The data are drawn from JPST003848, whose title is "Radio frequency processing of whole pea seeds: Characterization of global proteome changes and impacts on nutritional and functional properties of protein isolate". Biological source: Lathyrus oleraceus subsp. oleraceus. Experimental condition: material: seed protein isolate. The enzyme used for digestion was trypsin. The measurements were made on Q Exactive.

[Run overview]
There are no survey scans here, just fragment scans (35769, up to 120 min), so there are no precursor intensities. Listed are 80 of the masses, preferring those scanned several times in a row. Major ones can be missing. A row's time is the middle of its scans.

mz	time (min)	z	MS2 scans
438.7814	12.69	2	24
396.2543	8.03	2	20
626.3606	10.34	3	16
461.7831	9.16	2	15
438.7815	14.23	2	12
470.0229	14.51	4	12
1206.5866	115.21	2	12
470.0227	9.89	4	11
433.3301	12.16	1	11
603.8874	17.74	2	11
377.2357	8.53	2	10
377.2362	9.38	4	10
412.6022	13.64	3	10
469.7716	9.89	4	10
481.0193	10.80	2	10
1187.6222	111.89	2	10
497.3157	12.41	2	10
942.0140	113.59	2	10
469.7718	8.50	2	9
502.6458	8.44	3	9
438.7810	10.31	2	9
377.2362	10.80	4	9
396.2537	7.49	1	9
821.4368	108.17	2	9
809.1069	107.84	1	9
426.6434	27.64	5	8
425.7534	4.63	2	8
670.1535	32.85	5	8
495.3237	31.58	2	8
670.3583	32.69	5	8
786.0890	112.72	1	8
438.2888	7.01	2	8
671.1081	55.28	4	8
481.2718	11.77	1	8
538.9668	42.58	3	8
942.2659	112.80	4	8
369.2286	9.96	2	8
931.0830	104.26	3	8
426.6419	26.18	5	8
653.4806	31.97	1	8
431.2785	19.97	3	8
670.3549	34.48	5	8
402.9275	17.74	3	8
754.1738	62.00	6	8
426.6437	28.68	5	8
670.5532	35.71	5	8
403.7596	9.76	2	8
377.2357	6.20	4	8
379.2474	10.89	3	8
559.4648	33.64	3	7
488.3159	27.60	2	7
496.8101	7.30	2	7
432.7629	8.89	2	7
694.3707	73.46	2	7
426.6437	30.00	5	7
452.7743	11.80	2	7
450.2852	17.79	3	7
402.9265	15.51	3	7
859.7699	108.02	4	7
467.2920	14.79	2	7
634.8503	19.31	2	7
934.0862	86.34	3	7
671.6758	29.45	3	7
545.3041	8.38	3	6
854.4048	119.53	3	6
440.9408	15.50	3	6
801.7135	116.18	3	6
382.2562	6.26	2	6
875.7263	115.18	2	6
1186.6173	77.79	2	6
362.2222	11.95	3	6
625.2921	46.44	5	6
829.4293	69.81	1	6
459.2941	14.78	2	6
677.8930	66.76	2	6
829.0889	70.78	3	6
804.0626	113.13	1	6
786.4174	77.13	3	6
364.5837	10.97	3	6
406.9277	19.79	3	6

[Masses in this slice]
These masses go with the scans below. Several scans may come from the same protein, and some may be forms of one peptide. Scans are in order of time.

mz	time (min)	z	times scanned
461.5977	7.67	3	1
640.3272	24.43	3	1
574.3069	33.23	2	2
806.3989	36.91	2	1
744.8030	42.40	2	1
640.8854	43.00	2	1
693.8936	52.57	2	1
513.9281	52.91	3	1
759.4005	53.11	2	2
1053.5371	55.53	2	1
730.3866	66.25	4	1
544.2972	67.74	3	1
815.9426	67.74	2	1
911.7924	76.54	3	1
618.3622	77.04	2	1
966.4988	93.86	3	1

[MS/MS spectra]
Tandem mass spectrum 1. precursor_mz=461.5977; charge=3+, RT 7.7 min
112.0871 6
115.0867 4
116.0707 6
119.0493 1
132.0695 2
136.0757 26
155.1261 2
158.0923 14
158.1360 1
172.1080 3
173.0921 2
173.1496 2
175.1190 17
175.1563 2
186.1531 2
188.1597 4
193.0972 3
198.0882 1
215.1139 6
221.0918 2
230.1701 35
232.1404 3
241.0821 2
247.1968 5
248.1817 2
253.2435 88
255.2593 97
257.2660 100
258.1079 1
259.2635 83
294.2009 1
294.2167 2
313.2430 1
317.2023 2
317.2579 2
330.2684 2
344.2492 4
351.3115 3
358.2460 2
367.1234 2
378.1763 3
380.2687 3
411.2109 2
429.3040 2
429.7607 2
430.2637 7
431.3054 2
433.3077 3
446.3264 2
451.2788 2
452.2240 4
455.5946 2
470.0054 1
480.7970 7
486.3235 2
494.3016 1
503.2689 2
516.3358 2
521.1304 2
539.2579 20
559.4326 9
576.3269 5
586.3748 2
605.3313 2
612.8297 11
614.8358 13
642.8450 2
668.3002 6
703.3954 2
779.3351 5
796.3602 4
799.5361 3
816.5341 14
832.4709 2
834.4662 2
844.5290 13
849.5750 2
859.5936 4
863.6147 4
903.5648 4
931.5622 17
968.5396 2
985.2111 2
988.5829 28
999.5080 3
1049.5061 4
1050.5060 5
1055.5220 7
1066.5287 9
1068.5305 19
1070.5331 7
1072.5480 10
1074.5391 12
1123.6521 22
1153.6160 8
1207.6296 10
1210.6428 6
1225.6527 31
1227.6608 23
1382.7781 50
Plausible peptides:
* (tmt)-K(tmt)QESGYGR	firm
Annotation:
112.0871	immonium R-NH3
136.0757	immonium Y
158.0923	y(1)-NH3
175.1190	y(1)
215.1139	y(2)-NH3
230.1701	cleaved tag
232.1404	y(2)
294.2167	b(1)++
358.2460	b(2)++
378.1763	y(3)-NH3
452.2240	y(4)
455.5946	prec-H2O+++
539.2579	y(5)
559.4326	a(1)
576.3269	b(6)++
668.3002	y(6)
779.3351	y(7)-NH3
796.3602	y(7)
816.5341	a(3)
844.5290	b(3)
903.5648	a(4)
931.5622	b(4)
988.5829	b(5)
1382.7781	prec

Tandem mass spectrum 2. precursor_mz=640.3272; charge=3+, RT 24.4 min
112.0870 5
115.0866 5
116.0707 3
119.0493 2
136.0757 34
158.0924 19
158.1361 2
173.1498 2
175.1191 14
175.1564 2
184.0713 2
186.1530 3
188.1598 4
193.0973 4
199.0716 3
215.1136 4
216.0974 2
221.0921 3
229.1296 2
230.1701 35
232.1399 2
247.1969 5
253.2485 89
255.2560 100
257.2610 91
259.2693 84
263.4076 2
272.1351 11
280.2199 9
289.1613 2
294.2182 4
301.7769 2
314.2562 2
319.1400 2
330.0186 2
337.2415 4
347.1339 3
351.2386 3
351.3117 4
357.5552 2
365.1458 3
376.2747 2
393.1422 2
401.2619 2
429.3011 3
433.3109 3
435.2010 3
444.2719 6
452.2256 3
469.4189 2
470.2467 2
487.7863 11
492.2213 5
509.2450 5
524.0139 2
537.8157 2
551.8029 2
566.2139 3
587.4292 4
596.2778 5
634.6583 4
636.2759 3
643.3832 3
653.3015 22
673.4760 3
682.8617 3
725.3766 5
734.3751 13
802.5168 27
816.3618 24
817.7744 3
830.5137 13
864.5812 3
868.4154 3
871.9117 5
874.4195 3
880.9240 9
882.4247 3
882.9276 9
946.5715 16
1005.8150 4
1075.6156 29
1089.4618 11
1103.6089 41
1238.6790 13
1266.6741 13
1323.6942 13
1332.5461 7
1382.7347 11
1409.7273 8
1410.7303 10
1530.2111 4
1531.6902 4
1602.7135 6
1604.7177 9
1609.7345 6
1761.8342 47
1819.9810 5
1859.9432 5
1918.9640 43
Plausible peptides:
* (tmt)-K(tmt)NEGSEYGSGYGGR	firm
Annotation:
112.0870	immonium R-NH3
136.0757	immonium Y
158.0924	y(1)-NH3
175.1191	y(1)
215.1136	y(2)-NH3
230.1701	cleaved tag
232.1399	y(2)
272.1351	y(3)-NH3
289.1613	y(3)
294.2182	b(1)++
351.2386	b(2)++
365.1458	YGSG internal
435.2010	y(4)-NH3
444.2719	b(4)++
452.2256	y(4)
487.7863	b(5)++
492.2213	y(5)-NH3
509.2450	y(5)
587.4292	b(1)
596.2778	y(6)
634.6583	prec-NH3+++
636.2759	y(7)-NH3
653.3015	y(7)
673.4760	a(2)
725.3766	b(10)-H2O++
734.3751	b(10)++
802.5168	a(3)
816.3618	y(8)
830.5137	b(3)
1075.6156	a(6)
1089.4618	y(11)
1103.6089	b(6)
1238.6790	a(7)
1266.6741	b(7)
1323.6942	b(8)
1332.5461	y(13)
1382.7347	a(9)
1410.7303	b(9)
1918.9640	prec

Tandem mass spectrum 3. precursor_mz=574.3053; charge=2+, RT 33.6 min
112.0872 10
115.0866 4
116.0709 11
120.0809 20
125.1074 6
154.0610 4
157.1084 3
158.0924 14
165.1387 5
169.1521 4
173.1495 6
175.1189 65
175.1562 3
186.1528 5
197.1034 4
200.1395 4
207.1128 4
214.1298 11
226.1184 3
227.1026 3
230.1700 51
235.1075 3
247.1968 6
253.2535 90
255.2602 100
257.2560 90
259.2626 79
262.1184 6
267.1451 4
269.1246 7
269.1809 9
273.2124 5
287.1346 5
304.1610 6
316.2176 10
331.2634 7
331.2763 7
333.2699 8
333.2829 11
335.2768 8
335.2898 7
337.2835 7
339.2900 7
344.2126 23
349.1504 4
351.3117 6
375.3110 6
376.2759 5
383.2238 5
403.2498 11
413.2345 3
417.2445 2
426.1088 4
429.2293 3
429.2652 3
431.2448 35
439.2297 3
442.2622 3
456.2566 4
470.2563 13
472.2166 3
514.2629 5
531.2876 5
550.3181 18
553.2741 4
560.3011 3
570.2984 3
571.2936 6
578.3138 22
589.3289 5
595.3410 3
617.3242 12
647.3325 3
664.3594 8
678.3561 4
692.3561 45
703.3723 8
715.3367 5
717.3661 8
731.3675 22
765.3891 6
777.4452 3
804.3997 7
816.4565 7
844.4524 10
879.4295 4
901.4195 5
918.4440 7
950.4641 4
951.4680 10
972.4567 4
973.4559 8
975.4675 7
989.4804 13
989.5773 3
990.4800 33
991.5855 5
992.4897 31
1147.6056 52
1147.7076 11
Plausible peptides: unidentified

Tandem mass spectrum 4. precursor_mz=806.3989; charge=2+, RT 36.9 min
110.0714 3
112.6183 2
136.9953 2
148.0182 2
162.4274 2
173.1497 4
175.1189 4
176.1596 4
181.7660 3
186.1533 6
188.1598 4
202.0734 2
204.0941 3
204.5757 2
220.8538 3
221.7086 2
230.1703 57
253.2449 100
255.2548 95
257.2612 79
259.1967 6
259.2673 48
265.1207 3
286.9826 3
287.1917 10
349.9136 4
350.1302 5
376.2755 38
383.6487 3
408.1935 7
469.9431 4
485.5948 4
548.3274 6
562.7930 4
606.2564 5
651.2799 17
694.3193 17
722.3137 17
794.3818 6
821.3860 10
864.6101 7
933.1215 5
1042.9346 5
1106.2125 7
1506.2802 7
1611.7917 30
Plausible peptides:
* [+229.1629]-GC[+45.9877]TNAVENGDK[+229.1629]	fair
Annotation:
230.1703	cleaved tag
259.1967	a(1)
287.1917	b(1)
376.2755	y(1)
408.1935	a(2)
548.3274	y(3)
651.2799	b(4)
694.3193	a(5)
722.3137	b(5)
821.3860	b(6)
1611.7917	prec

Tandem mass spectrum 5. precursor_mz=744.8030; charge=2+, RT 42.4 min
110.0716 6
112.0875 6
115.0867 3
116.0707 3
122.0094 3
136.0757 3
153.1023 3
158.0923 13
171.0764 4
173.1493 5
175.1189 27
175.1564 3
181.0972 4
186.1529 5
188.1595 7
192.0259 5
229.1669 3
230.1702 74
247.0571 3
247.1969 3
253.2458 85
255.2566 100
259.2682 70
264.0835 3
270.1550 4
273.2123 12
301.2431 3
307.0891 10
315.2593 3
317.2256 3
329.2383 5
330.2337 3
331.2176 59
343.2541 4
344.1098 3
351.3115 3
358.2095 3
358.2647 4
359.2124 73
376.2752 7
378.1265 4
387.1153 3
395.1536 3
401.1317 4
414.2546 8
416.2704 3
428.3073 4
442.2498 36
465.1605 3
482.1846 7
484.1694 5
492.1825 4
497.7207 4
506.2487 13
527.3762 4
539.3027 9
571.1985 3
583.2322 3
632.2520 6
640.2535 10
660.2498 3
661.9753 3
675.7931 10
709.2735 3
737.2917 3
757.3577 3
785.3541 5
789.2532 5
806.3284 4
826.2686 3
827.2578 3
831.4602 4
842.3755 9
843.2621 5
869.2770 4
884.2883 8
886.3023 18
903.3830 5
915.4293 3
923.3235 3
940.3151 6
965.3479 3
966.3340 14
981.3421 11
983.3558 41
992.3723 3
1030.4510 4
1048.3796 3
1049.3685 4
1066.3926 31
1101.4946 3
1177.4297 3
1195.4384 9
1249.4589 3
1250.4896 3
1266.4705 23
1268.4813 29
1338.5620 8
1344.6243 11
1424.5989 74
Plausible peptides:
* [+229.1629]-EM[+15.9949]PPC[+45.9877]GTSAC[+45.9877]R	good
Annotation:
112.0875	immonium R-NH3
158.0923	y(1)-NH3
175.1189	y(1)
230.1702	cleaved tag
307.0891	y(2)-NH3
331.2176	a(1)
344.1098	PPC[+45.9877] internal
359.2124	b(1)
378.1265	y(3)-NH3
395.1536	y(3)
401.1317	PPC[+45.9877]G internal
442.2498	b(2)-CH4SO
465.1605	y(4)-NH3
482.1846	y(4)
492.1825	y(9)++
506.2487	b(2)
539.3027	b(3)-CH4SO
583.2322	y(5)
640.2535	y(6)
785.3541	b(5)-CH4SO
789.2532	y(7)
842.3755	b(6)-CH4SO
869.2770	y(8)-NH3
886.3023	y(8)
965.3479	y(9)-H2O
966.3340	y(9)-NH3
983.3558	y(9)
1030.4510	b(8)-CH4SO
1066.3926	y(10)-CH4SO
1101.4946	b(9)-CH4SO
1250.4896	b(10)-CH4SO

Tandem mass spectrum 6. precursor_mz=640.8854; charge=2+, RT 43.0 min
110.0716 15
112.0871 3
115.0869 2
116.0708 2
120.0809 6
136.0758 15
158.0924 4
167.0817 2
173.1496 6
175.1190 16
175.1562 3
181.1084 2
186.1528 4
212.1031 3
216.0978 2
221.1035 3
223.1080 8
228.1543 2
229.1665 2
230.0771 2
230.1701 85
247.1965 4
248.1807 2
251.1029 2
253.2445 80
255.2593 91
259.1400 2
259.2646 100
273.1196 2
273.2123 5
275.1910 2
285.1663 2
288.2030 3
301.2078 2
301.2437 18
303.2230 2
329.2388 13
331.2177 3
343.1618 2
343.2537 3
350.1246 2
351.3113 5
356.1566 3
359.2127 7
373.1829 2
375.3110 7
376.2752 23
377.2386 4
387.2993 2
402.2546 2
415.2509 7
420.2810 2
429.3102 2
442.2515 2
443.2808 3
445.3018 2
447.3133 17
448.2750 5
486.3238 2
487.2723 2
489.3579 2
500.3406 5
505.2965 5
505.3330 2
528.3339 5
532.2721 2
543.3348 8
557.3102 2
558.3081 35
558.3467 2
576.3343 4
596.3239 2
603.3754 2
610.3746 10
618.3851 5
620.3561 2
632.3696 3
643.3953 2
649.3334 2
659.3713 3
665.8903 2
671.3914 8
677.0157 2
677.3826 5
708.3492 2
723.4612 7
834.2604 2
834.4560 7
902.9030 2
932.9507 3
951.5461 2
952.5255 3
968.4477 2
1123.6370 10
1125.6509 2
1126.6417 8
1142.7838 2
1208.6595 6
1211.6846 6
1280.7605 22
Plausible peptides:
* (tmt)-VNDIYAK(tmt)	good
Annotation:
136.0758	immonium Y
230.1701	cleaved tag
301.2437	a(1)
329.2388	b(1)
376.2752	y(1)
443.2808	b(2)
447.3133	y(2)
558.3081	b(3)
610.3746	y(3)
632.3696	prec-NH3++
643.3953	a(4)
671.3914	b(4)
723.4612	y(4)
834.4560	b(5)
952.5255	y(6)
1280.7605	prec

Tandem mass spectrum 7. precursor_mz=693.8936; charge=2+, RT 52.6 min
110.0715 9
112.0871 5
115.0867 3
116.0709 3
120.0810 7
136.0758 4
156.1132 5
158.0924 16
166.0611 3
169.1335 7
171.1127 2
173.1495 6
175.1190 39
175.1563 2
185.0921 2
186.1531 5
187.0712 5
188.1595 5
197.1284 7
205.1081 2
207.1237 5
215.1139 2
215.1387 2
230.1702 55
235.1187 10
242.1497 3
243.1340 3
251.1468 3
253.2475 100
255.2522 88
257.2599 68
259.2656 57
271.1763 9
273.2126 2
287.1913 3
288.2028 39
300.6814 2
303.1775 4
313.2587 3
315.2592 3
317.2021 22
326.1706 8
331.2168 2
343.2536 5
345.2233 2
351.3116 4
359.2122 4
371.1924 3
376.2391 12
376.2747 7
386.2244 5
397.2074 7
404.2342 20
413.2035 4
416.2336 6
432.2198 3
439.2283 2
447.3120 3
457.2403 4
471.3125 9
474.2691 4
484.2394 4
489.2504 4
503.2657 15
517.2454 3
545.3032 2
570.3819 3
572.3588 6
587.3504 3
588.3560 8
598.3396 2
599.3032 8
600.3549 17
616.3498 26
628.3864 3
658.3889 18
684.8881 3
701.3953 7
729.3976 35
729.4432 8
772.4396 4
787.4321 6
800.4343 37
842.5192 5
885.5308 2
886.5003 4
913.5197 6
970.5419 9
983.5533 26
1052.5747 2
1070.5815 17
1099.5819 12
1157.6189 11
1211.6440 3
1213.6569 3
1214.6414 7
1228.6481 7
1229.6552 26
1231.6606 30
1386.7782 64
Plausible peptides:
* (tmt)-SSPVEALGELR	firm
Annotation:
112.0871	immonium R-NH3
158.0924	y(1)-NH3
175.1190	y(1)
230.1702	cleaved tag
242.1497	ALG internal
271.1763	y(2)-NH3
288.2028	y(2)
317.2021	b(1)
326.1706	PVE internal
371.1924	EALG internal
376.2391	a(2)
386.2244	b(2)-H2O
397.2074	PVEA internal
404.2342	b(2)
413.2035	SPVE internal
457.2403	y(4)-NH3
474.2691	y(4)
572.3588	a(4)
587.3504	y(5)
600.3549	b(4)
658.3889	y(6)
684.8881	prec-H2O++
729.3976	b(5)
772.4396	a(6)
787.4321	y(7)
800.4343	b(6)
886.5003	y(8)
913.5197	b(7)
970.5419	b(8)
983.5533	y(9)
1052.5747	y(10)-H2O
1070.5815	y(10)
1099.5819	b(9)
1386.7782	prec

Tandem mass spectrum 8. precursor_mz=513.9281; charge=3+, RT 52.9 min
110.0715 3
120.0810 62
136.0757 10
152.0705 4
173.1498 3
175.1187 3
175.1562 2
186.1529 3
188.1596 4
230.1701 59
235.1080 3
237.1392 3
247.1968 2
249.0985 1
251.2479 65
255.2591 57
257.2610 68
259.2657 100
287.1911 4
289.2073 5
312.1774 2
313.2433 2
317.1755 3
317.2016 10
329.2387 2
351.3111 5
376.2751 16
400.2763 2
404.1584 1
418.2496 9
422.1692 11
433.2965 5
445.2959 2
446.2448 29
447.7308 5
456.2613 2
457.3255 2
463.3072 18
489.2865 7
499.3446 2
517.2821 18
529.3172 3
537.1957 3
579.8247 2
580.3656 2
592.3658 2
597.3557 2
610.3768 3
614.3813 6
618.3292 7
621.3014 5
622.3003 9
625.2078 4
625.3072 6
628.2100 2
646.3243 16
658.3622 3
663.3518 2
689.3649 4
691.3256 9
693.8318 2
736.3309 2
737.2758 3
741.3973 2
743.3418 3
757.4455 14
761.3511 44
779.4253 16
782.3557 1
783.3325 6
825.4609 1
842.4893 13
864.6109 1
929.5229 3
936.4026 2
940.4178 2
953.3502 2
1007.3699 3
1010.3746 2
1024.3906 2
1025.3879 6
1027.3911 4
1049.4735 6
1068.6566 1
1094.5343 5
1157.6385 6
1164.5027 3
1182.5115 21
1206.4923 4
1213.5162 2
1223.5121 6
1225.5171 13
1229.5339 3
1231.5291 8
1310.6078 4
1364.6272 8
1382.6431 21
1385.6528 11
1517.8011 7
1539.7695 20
Plausible peptides:
* (tmt)-SEAEDFFSK(tmt) + a sodium ion in place of a proton (+21.982 Da) (site open)	good
Annotation:
120.0810	immonium F
230.1701	cleaved tag
289.2073	a(1)
317.2016	b(1)
376.2751	y(1)
418.2496	a(2)
445.2959	y(2)-H2O
446.2448	b(2)
447.7308	y(5)++
463.3072	y(2)
489.2865	a(3)
517.2821	b(3)
592.3658	y(3)-H2O
610.3768	y(3)
618.3292	a(4)
646.3243	b(4)
757.4455	y(4)
783.3325	b(5)
1094.5343	y(7)
1164.5027	b(8)
1539.7695	prec

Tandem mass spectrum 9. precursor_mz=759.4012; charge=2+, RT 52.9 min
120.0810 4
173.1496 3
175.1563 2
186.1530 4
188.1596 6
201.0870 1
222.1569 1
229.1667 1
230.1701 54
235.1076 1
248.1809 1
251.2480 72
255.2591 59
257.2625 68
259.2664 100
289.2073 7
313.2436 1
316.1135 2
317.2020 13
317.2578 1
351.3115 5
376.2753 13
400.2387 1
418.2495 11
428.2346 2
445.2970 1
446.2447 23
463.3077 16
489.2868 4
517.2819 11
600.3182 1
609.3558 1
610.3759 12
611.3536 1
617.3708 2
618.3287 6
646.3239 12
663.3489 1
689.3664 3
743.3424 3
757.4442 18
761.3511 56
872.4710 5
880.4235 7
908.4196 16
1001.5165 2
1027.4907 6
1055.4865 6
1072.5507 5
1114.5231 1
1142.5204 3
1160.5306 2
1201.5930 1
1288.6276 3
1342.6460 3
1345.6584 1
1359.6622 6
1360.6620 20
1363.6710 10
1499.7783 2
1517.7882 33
Against scan 8, this peptide measures about 21.97 Da lighter. Shared peaks include scan 8's b(1), b(2), b(3), b(4), y(1), y(2), y(3) and y(4). Shifted by that mass: that scan's b(5) to 761.3511, b(8) to 1142.5204, y(7) to 1072.5507.
Plausible peptides:
* (tmt)-SEAEDFFSK(tmt)	firm
Annotation:
120.0810	immonium F
230.1701	cleaved tag
289.2073	a(1)
316.1135	AED internal
317.2020	b(1)
376.2753	y(1)
418.2495	a(2)
428.2346	b(2)-H2O
445.2970	y(2)-H2O
446.2447	b(2)
463.3077	y(2)
489.2868	a(3)
517.2819	b(3)
610.3759	y(3)
618.3287	a(4)
646.3239	b(4)
743.3424	b(5)-H2O
757.4442	y(4)
761.3511	b(5)
872.4710	y(5)
880.4235	a(6)
908.4196	b(6)
1001.5165	y(6)
1027.4907	a(7)
1055.4865	b(7)
1072.5507	y(7)
1114.5231	a(8)
1142.5204	b(8)
1201.5930	y(8)
1517.7882	prec

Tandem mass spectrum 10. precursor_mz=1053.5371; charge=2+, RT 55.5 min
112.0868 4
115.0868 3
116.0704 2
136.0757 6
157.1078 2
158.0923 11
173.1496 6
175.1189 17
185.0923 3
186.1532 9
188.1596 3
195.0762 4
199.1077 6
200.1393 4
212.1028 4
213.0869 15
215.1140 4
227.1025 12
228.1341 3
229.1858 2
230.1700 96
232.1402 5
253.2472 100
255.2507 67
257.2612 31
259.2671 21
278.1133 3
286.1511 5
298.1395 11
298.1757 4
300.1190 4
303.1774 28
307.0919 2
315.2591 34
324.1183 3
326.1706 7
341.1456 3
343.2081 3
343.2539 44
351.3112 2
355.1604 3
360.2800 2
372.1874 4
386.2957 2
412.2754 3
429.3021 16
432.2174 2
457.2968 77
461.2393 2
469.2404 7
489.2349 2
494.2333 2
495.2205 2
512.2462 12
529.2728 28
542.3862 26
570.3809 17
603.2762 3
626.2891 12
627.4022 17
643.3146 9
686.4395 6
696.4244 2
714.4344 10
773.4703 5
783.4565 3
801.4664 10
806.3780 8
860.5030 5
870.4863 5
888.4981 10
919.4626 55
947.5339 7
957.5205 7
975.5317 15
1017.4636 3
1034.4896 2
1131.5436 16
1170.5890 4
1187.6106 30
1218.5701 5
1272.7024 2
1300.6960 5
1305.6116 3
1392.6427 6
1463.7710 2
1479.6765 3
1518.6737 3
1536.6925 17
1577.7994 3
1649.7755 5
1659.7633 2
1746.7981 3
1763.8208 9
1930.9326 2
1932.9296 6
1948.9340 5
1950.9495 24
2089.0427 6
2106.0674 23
Plausible peptides:
* (tmt)-LNLSANSGSGGLGM(ox)QGQNR	good
Annotation:
112.0868	immonium R-NH3
157.1078	y(1)-H2O
158.0923	y(1)-NH3
175.1189	y(1)
228.1341	GGL internal
230.1700	cleaved tag
315.2591	a(1)
343.2539	b(1)
429.3021	a(2)
457.2968	b(2)
542.3862	a(3)
570.3809	b(3)
1170.5890	b(11)-NH3
1187.6106	b(11)
1272.7024	a(12)
1300.6960	b(12)
1518.6737	y(16)-H2O
1536.6925	y(16)
1649.7755	y(17)
1746.7981	y(18)-NH3
1763.8208	y(18)
2106.0674	prec

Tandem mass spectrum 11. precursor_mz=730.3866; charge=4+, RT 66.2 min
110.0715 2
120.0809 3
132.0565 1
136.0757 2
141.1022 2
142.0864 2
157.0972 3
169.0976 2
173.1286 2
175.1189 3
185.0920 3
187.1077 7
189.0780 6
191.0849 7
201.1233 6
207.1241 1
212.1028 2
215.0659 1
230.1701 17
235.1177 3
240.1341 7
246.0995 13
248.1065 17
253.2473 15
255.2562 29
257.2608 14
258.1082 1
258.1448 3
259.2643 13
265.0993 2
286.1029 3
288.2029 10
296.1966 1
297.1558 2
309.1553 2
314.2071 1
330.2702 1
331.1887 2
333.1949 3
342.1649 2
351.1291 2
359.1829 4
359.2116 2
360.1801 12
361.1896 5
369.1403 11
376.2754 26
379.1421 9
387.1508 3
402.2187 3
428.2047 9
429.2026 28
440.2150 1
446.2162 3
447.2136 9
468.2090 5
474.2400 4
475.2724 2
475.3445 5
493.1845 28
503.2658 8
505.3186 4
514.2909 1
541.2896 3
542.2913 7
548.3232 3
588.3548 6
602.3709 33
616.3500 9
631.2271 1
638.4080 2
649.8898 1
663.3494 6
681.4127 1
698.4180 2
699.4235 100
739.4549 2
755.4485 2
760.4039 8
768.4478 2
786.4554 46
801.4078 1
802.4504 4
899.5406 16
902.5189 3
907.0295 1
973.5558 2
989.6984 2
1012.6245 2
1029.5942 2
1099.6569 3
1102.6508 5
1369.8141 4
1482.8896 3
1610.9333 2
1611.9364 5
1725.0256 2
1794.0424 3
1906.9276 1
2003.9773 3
Plausible peptides: unidentified

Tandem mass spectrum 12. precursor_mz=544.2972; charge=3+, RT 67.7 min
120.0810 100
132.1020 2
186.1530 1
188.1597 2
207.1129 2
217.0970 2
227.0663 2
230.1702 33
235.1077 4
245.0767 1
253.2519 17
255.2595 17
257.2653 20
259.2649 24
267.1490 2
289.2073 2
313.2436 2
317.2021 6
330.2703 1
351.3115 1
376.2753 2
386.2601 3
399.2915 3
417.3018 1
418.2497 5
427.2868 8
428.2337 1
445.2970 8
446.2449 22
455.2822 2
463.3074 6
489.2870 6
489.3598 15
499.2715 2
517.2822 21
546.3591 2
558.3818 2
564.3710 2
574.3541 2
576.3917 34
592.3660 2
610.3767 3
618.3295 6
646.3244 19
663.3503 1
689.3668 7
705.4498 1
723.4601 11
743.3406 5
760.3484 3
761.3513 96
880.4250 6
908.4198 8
Relative to scan 9, the neutral mass is about 113.08 Da heavier. Recurring here: scan 9's b(1), b(2), b(3), b(4), b(5) and b(6). Moved by the same mass: that scan's y(1) to 489.3598 (y(2) here), y(2) to 576.3917 (y(3) here), y(3) to 723.4601 (y(4) here).
Plausible peptides:
* (tmt)-SEAEDFFSK(tmt)I	firm
Annotation:
120.0810	immonium F
132.1020	y(1)
207.1129	FS-CO internal
217.0970	FS-H2O internal
227.0663	ED-H2O internal
230.1702	cleaved tag
235.1077	FS internal
245.0767	ED internal
289.2073	a(1)
317.2021	b(1)
417.3018	SK(tmt)-CO internal
418.2497	a(2)
427.2868	SK(tmt)-H2O internal
428.2337	b(2)-H2O
445.2970	SK(tmt) internal
446.2449	b(2)
489.2870	a(3)
489.3598	y(2)
499.2715	b(3)-H2O
517.2822	b(3)
558.3818	y(3)-H2O
574.3541	FSK(tmt)-H2O internal
576.3917	y(3)
592.3660	FSK(tmt) internal
618.3295	a(4)
646.3244	b(4)
705.4498	y(4)-H2O
723.4601	y(4)
743.3406	b(5)-H2O
761.3513	b(5)
880.4250	a(6)
908.4198	b(6)

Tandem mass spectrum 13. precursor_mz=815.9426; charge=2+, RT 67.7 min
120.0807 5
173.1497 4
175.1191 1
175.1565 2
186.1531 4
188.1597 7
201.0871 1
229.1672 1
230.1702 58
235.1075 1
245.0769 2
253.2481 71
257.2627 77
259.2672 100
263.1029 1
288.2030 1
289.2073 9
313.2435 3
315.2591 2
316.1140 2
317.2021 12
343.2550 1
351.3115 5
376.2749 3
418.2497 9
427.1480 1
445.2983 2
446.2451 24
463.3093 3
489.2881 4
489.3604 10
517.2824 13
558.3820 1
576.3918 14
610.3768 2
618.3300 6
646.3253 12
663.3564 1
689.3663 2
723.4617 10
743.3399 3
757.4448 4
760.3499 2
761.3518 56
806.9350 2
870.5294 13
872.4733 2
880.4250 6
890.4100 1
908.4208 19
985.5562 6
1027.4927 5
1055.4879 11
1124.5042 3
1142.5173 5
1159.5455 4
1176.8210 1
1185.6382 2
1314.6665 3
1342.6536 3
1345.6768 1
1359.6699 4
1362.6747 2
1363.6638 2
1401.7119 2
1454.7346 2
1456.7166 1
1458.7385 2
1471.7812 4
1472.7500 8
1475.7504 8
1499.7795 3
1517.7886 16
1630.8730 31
Same neutral mass as scan 12, at another charge and at about the same time. Recurring here: that scan's b(2), b(3), b(4), b(5), b(6), y(2), y(3) and y(4).
Plausible peptides:
* (tmt)-SEAEDFFSK(tmt)I	firm
Annotation:
120.0807	immonium F
230.1702	cleaved tag
289.2073	a(1)
316.1140	AED internal
317.2021	b(1)
418.2497	a(2)
446.2451	b(2)
489.2881	a(3)
489.3604	y(2)
517.2824	b(3)
558.3820	y(3)-H2O
576.3918	y(3)
618.3300	a(4)
646.3253	b(4)
723.4617	y(4)
743.3399	b(5)-H2O
761.3518	b(5)
806.9350	prec-H2O++
870.5294	y(5)
880.4250	a(6)
890.4100	b(6)-H2O
908.4208	b(6)
985.5562	y(6)
1027.4927	a(7)
1055.4879	b(7)
1124.5042	b(8)-H2O
1142.5173	b(8)
1185.6382	y(8)
1471.7812	a(9)
1499.7795	b(9)
1630.8730	prec

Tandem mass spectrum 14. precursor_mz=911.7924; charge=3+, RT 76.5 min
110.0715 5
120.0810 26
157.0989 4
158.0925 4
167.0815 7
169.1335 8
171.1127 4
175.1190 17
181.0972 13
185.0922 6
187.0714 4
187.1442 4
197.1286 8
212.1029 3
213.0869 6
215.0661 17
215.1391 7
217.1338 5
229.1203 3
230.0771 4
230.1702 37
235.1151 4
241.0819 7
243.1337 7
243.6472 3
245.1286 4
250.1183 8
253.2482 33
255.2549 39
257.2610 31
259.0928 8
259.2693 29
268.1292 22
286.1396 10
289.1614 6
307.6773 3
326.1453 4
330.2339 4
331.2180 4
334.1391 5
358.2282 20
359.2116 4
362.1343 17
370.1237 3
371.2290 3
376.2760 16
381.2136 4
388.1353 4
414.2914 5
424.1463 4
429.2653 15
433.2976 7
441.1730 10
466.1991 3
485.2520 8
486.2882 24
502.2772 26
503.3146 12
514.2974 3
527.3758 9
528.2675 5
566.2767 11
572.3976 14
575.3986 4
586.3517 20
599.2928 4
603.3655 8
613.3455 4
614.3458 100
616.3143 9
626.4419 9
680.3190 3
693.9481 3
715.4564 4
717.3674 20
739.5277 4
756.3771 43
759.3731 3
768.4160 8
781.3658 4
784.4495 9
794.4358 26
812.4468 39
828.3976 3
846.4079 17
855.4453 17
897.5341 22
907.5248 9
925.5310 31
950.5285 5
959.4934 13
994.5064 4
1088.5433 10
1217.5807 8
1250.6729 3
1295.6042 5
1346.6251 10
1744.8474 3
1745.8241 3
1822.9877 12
Plausible peptides:
* (tmt)-QAGQPTIPSTIEEELETNPFM(ox)R	firm
Annotation:
120.0810	immonium F
158.0925	y(1)-NH3
175.1190	y(1)
230.1702	cleaved tag
235.1151	y(3)++
268.1292	PST-H2O internal
286.1396	PST internal
330.2339	a(1)
358.2282	b(1)
370.1237	EEE-H2O internal
388.1353	EEE internal
429.2653	b(2)
486.2882	b(3)
502.2772	y(4)-CH4SO
528.2675	PSTIE internal
566.2767	y(4)
586.3517	a(4)
614.3458	b(4)
680.3190	y(5)
717.3674	y(6)-CH4SO
781.3658	y(6)
784.4495	a(6)
794.4358	b(6)-H2O
812.4468	b(6)
846.4079	y(7)-CH4SO
897.5341	a(7)
907.5248	b(7)-H2O
925.5310	b(7)
959.4934	y(8)-CH4SO
1088.5433	y(9)-CH4SO
1217.5807	y(10)-CH4SO
1346.6251	y(11)-CH4SO
1744.8474	y(15)-CH4SO

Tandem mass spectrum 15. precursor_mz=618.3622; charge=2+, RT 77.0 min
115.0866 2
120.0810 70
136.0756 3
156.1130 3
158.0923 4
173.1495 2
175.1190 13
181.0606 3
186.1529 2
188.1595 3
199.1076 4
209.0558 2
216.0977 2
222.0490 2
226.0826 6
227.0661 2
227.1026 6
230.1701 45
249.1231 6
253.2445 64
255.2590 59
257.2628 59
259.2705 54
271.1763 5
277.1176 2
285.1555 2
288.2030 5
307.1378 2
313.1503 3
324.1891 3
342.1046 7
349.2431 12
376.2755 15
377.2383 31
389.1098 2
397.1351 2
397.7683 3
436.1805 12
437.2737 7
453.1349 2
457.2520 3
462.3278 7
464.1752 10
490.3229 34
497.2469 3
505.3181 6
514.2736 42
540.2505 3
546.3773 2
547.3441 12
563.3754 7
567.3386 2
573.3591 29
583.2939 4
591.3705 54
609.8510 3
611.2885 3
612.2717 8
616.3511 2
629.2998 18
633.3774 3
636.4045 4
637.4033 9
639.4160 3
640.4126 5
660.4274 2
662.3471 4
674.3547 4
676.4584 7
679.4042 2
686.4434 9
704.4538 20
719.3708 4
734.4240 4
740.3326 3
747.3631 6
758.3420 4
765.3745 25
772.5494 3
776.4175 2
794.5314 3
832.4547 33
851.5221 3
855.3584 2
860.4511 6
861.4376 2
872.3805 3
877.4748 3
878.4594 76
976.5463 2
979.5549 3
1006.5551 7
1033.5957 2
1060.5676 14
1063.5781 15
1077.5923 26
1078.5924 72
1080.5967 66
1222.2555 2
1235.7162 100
Plausible peptides: none found

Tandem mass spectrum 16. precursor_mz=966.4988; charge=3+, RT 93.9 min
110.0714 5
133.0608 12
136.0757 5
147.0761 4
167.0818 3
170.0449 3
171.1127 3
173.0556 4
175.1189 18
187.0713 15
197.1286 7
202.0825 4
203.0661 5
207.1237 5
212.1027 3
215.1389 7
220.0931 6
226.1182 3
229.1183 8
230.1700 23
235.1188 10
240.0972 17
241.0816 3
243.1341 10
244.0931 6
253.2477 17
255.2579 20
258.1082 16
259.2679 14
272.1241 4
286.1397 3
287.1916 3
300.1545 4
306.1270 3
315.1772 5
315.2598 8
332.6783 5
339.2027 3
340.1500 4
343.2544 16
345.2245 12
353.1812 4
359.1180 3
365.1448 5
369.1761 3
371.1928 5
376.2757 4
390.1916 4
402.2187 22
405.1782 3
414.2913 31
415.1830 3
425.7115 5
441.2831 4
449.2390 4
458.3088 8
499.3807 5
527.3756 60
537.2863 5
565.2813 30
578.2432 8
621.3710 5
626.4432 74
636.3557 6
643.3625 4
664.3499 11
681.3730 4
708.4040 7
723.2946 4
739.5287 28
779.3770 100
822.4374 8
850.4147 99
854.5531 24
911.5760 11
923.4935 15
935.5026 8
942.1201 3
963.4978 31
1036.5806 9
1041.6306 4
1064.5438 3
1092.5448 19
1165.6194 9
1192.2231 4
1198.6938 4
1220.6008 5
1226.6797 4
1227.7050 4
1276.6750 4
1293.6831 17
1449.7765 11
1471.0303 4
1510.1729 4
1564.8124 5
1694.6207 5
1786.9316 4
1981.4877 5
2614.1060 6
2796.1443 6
Plausible peptides:
* (tmt)-GDYVDAIEQLDGVQELTNSYLGIR	firm
Annotation:
136.0757	immonium Y
171.1127	LG internal
173.0556	DG internal
175.1189	y(1)
187.0713	DA internal
197.1286	LT-H2O internal
202.0825	NS internal
215.1389	LT internal
229.1183	LD internal
230.1700	cleaved tag
240.0972	EQ-H2O internal
243.1341	IE internal
258.1082	EQ internal
272.1241	DGV internal
286.1397	VDA internal
287.1916	b(1)
300.1545	DAI internal
345.2245	y(3)
353.1812	IEQ-H2O internal
365.1448	NSY internal
371.1928	IEQ internal
402.2187	b(2)
441.2831	y(4)-NH3
458.3088	y(4)
537.2863	a(3)
565.2813	b(3)
621.3710	y(5)
636.3557	a(4)
664.3499	b(4)
708.4040	y(6)
779.3770	b(5)
850.4147	b(6)
923.4935	y(8)
935.5026	a(7)
963.4978	b(7)
1036.5806	y(9)
1064.5438	a(8)
1092.5448	b(8)
1165.6194	y(10)
1220.6008	b(9)
1293.6831	y(11)
1449.7765	y(13)

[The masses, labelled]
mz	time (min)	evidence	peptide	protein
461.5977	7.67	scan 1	(tmt)-K(tmt)QESGYGR	Uncharacterized protein (A0A9D5BFW8)
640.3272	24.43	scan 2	(tmt)-K(tmt)NEGSEYGSGYGGR	Uncharacterized protein (A0A9D5BFW8)
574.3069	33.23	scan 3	no label	-
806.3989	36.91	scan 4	[+229.1629]-GC[+45.9877]TNAVENGDK[+229.1629] (uncertain)	hydroxyacylglutathione hydrolase (A0A9D5B4P6), if the peptide is right
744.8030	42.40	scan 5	[+229.1629]-EM[+15.9949]PPC[+45.9877]GTSAC[+45.9877]R	Albumin-1 D (P62929)
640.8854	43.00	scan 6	(tmt)-VNDIYAK(tmt)	Uncharacterized protein (A0A9D5AJ66)
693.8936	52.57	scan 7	(tmt)-SSPVEALGELR	hydroxyacylglutathione hydrolase (A0A9D5B4P6)
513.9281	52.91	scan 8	(tmt)-SEAEDFFSK(tmt) plus a sodium ion in place of a proton (+21.982 Da), site not determined	Albumin-1 D (P62929)
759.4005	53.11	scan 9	(tmt)-SEAEDFFSK(tmt)	Albumin-1 D (P62929)
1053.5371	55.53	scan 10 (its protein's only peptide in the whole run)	(tmt)-LNLSANSGSGGLGM(ox)QGQNR	NOT transcription complex subunit vip2 (A0A9D4VVK9) (rests on one peptide)
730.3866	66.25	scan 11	no label	-
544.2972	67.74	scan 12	(tmt)-SEAEDFFSK(tmt)I	Albumin-1 D (P62929)
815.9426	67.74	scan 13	(tmt)-SEAEDFFSK(tmt)I	Albumin-1 D (P62929)
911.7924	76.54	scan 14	(tmt)-QAGQPTIPSTIEEELETNPFM(ox)R	hydroxyacylglutathione hydrolase (A0A9D5B4P6)
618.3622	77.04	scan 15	no label	-
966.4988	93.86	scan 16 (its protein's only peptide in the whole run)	(tmt)-GDYVDAIEQLDGVQELTNSYLGIR	Uncharacterized protein (A0A9D4Y2P2) (rests on one peptide)

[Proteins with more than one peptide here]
- Scans 1 and 2: 2 peptides of Uncharacterized protein (KIW84_011824, A0A9D5BFW8). These scans cover residues 166-173 and 187-200 of its 346 residues.
- Scans 5, 8, 9, 12 and 13: 3 peptides of Albumin-1 D (P62929). These scans cover residues 37-47 and 109-118 of its 130 residues.
- Scans 7 and 14: 2 peptides of hydroxyacylglutathione hydrolase (KIW84_021973, A0A9D5B4P6). These scans cover residues 206-227 and 240-250 of its 258 residues. Scan 4 may belong here too.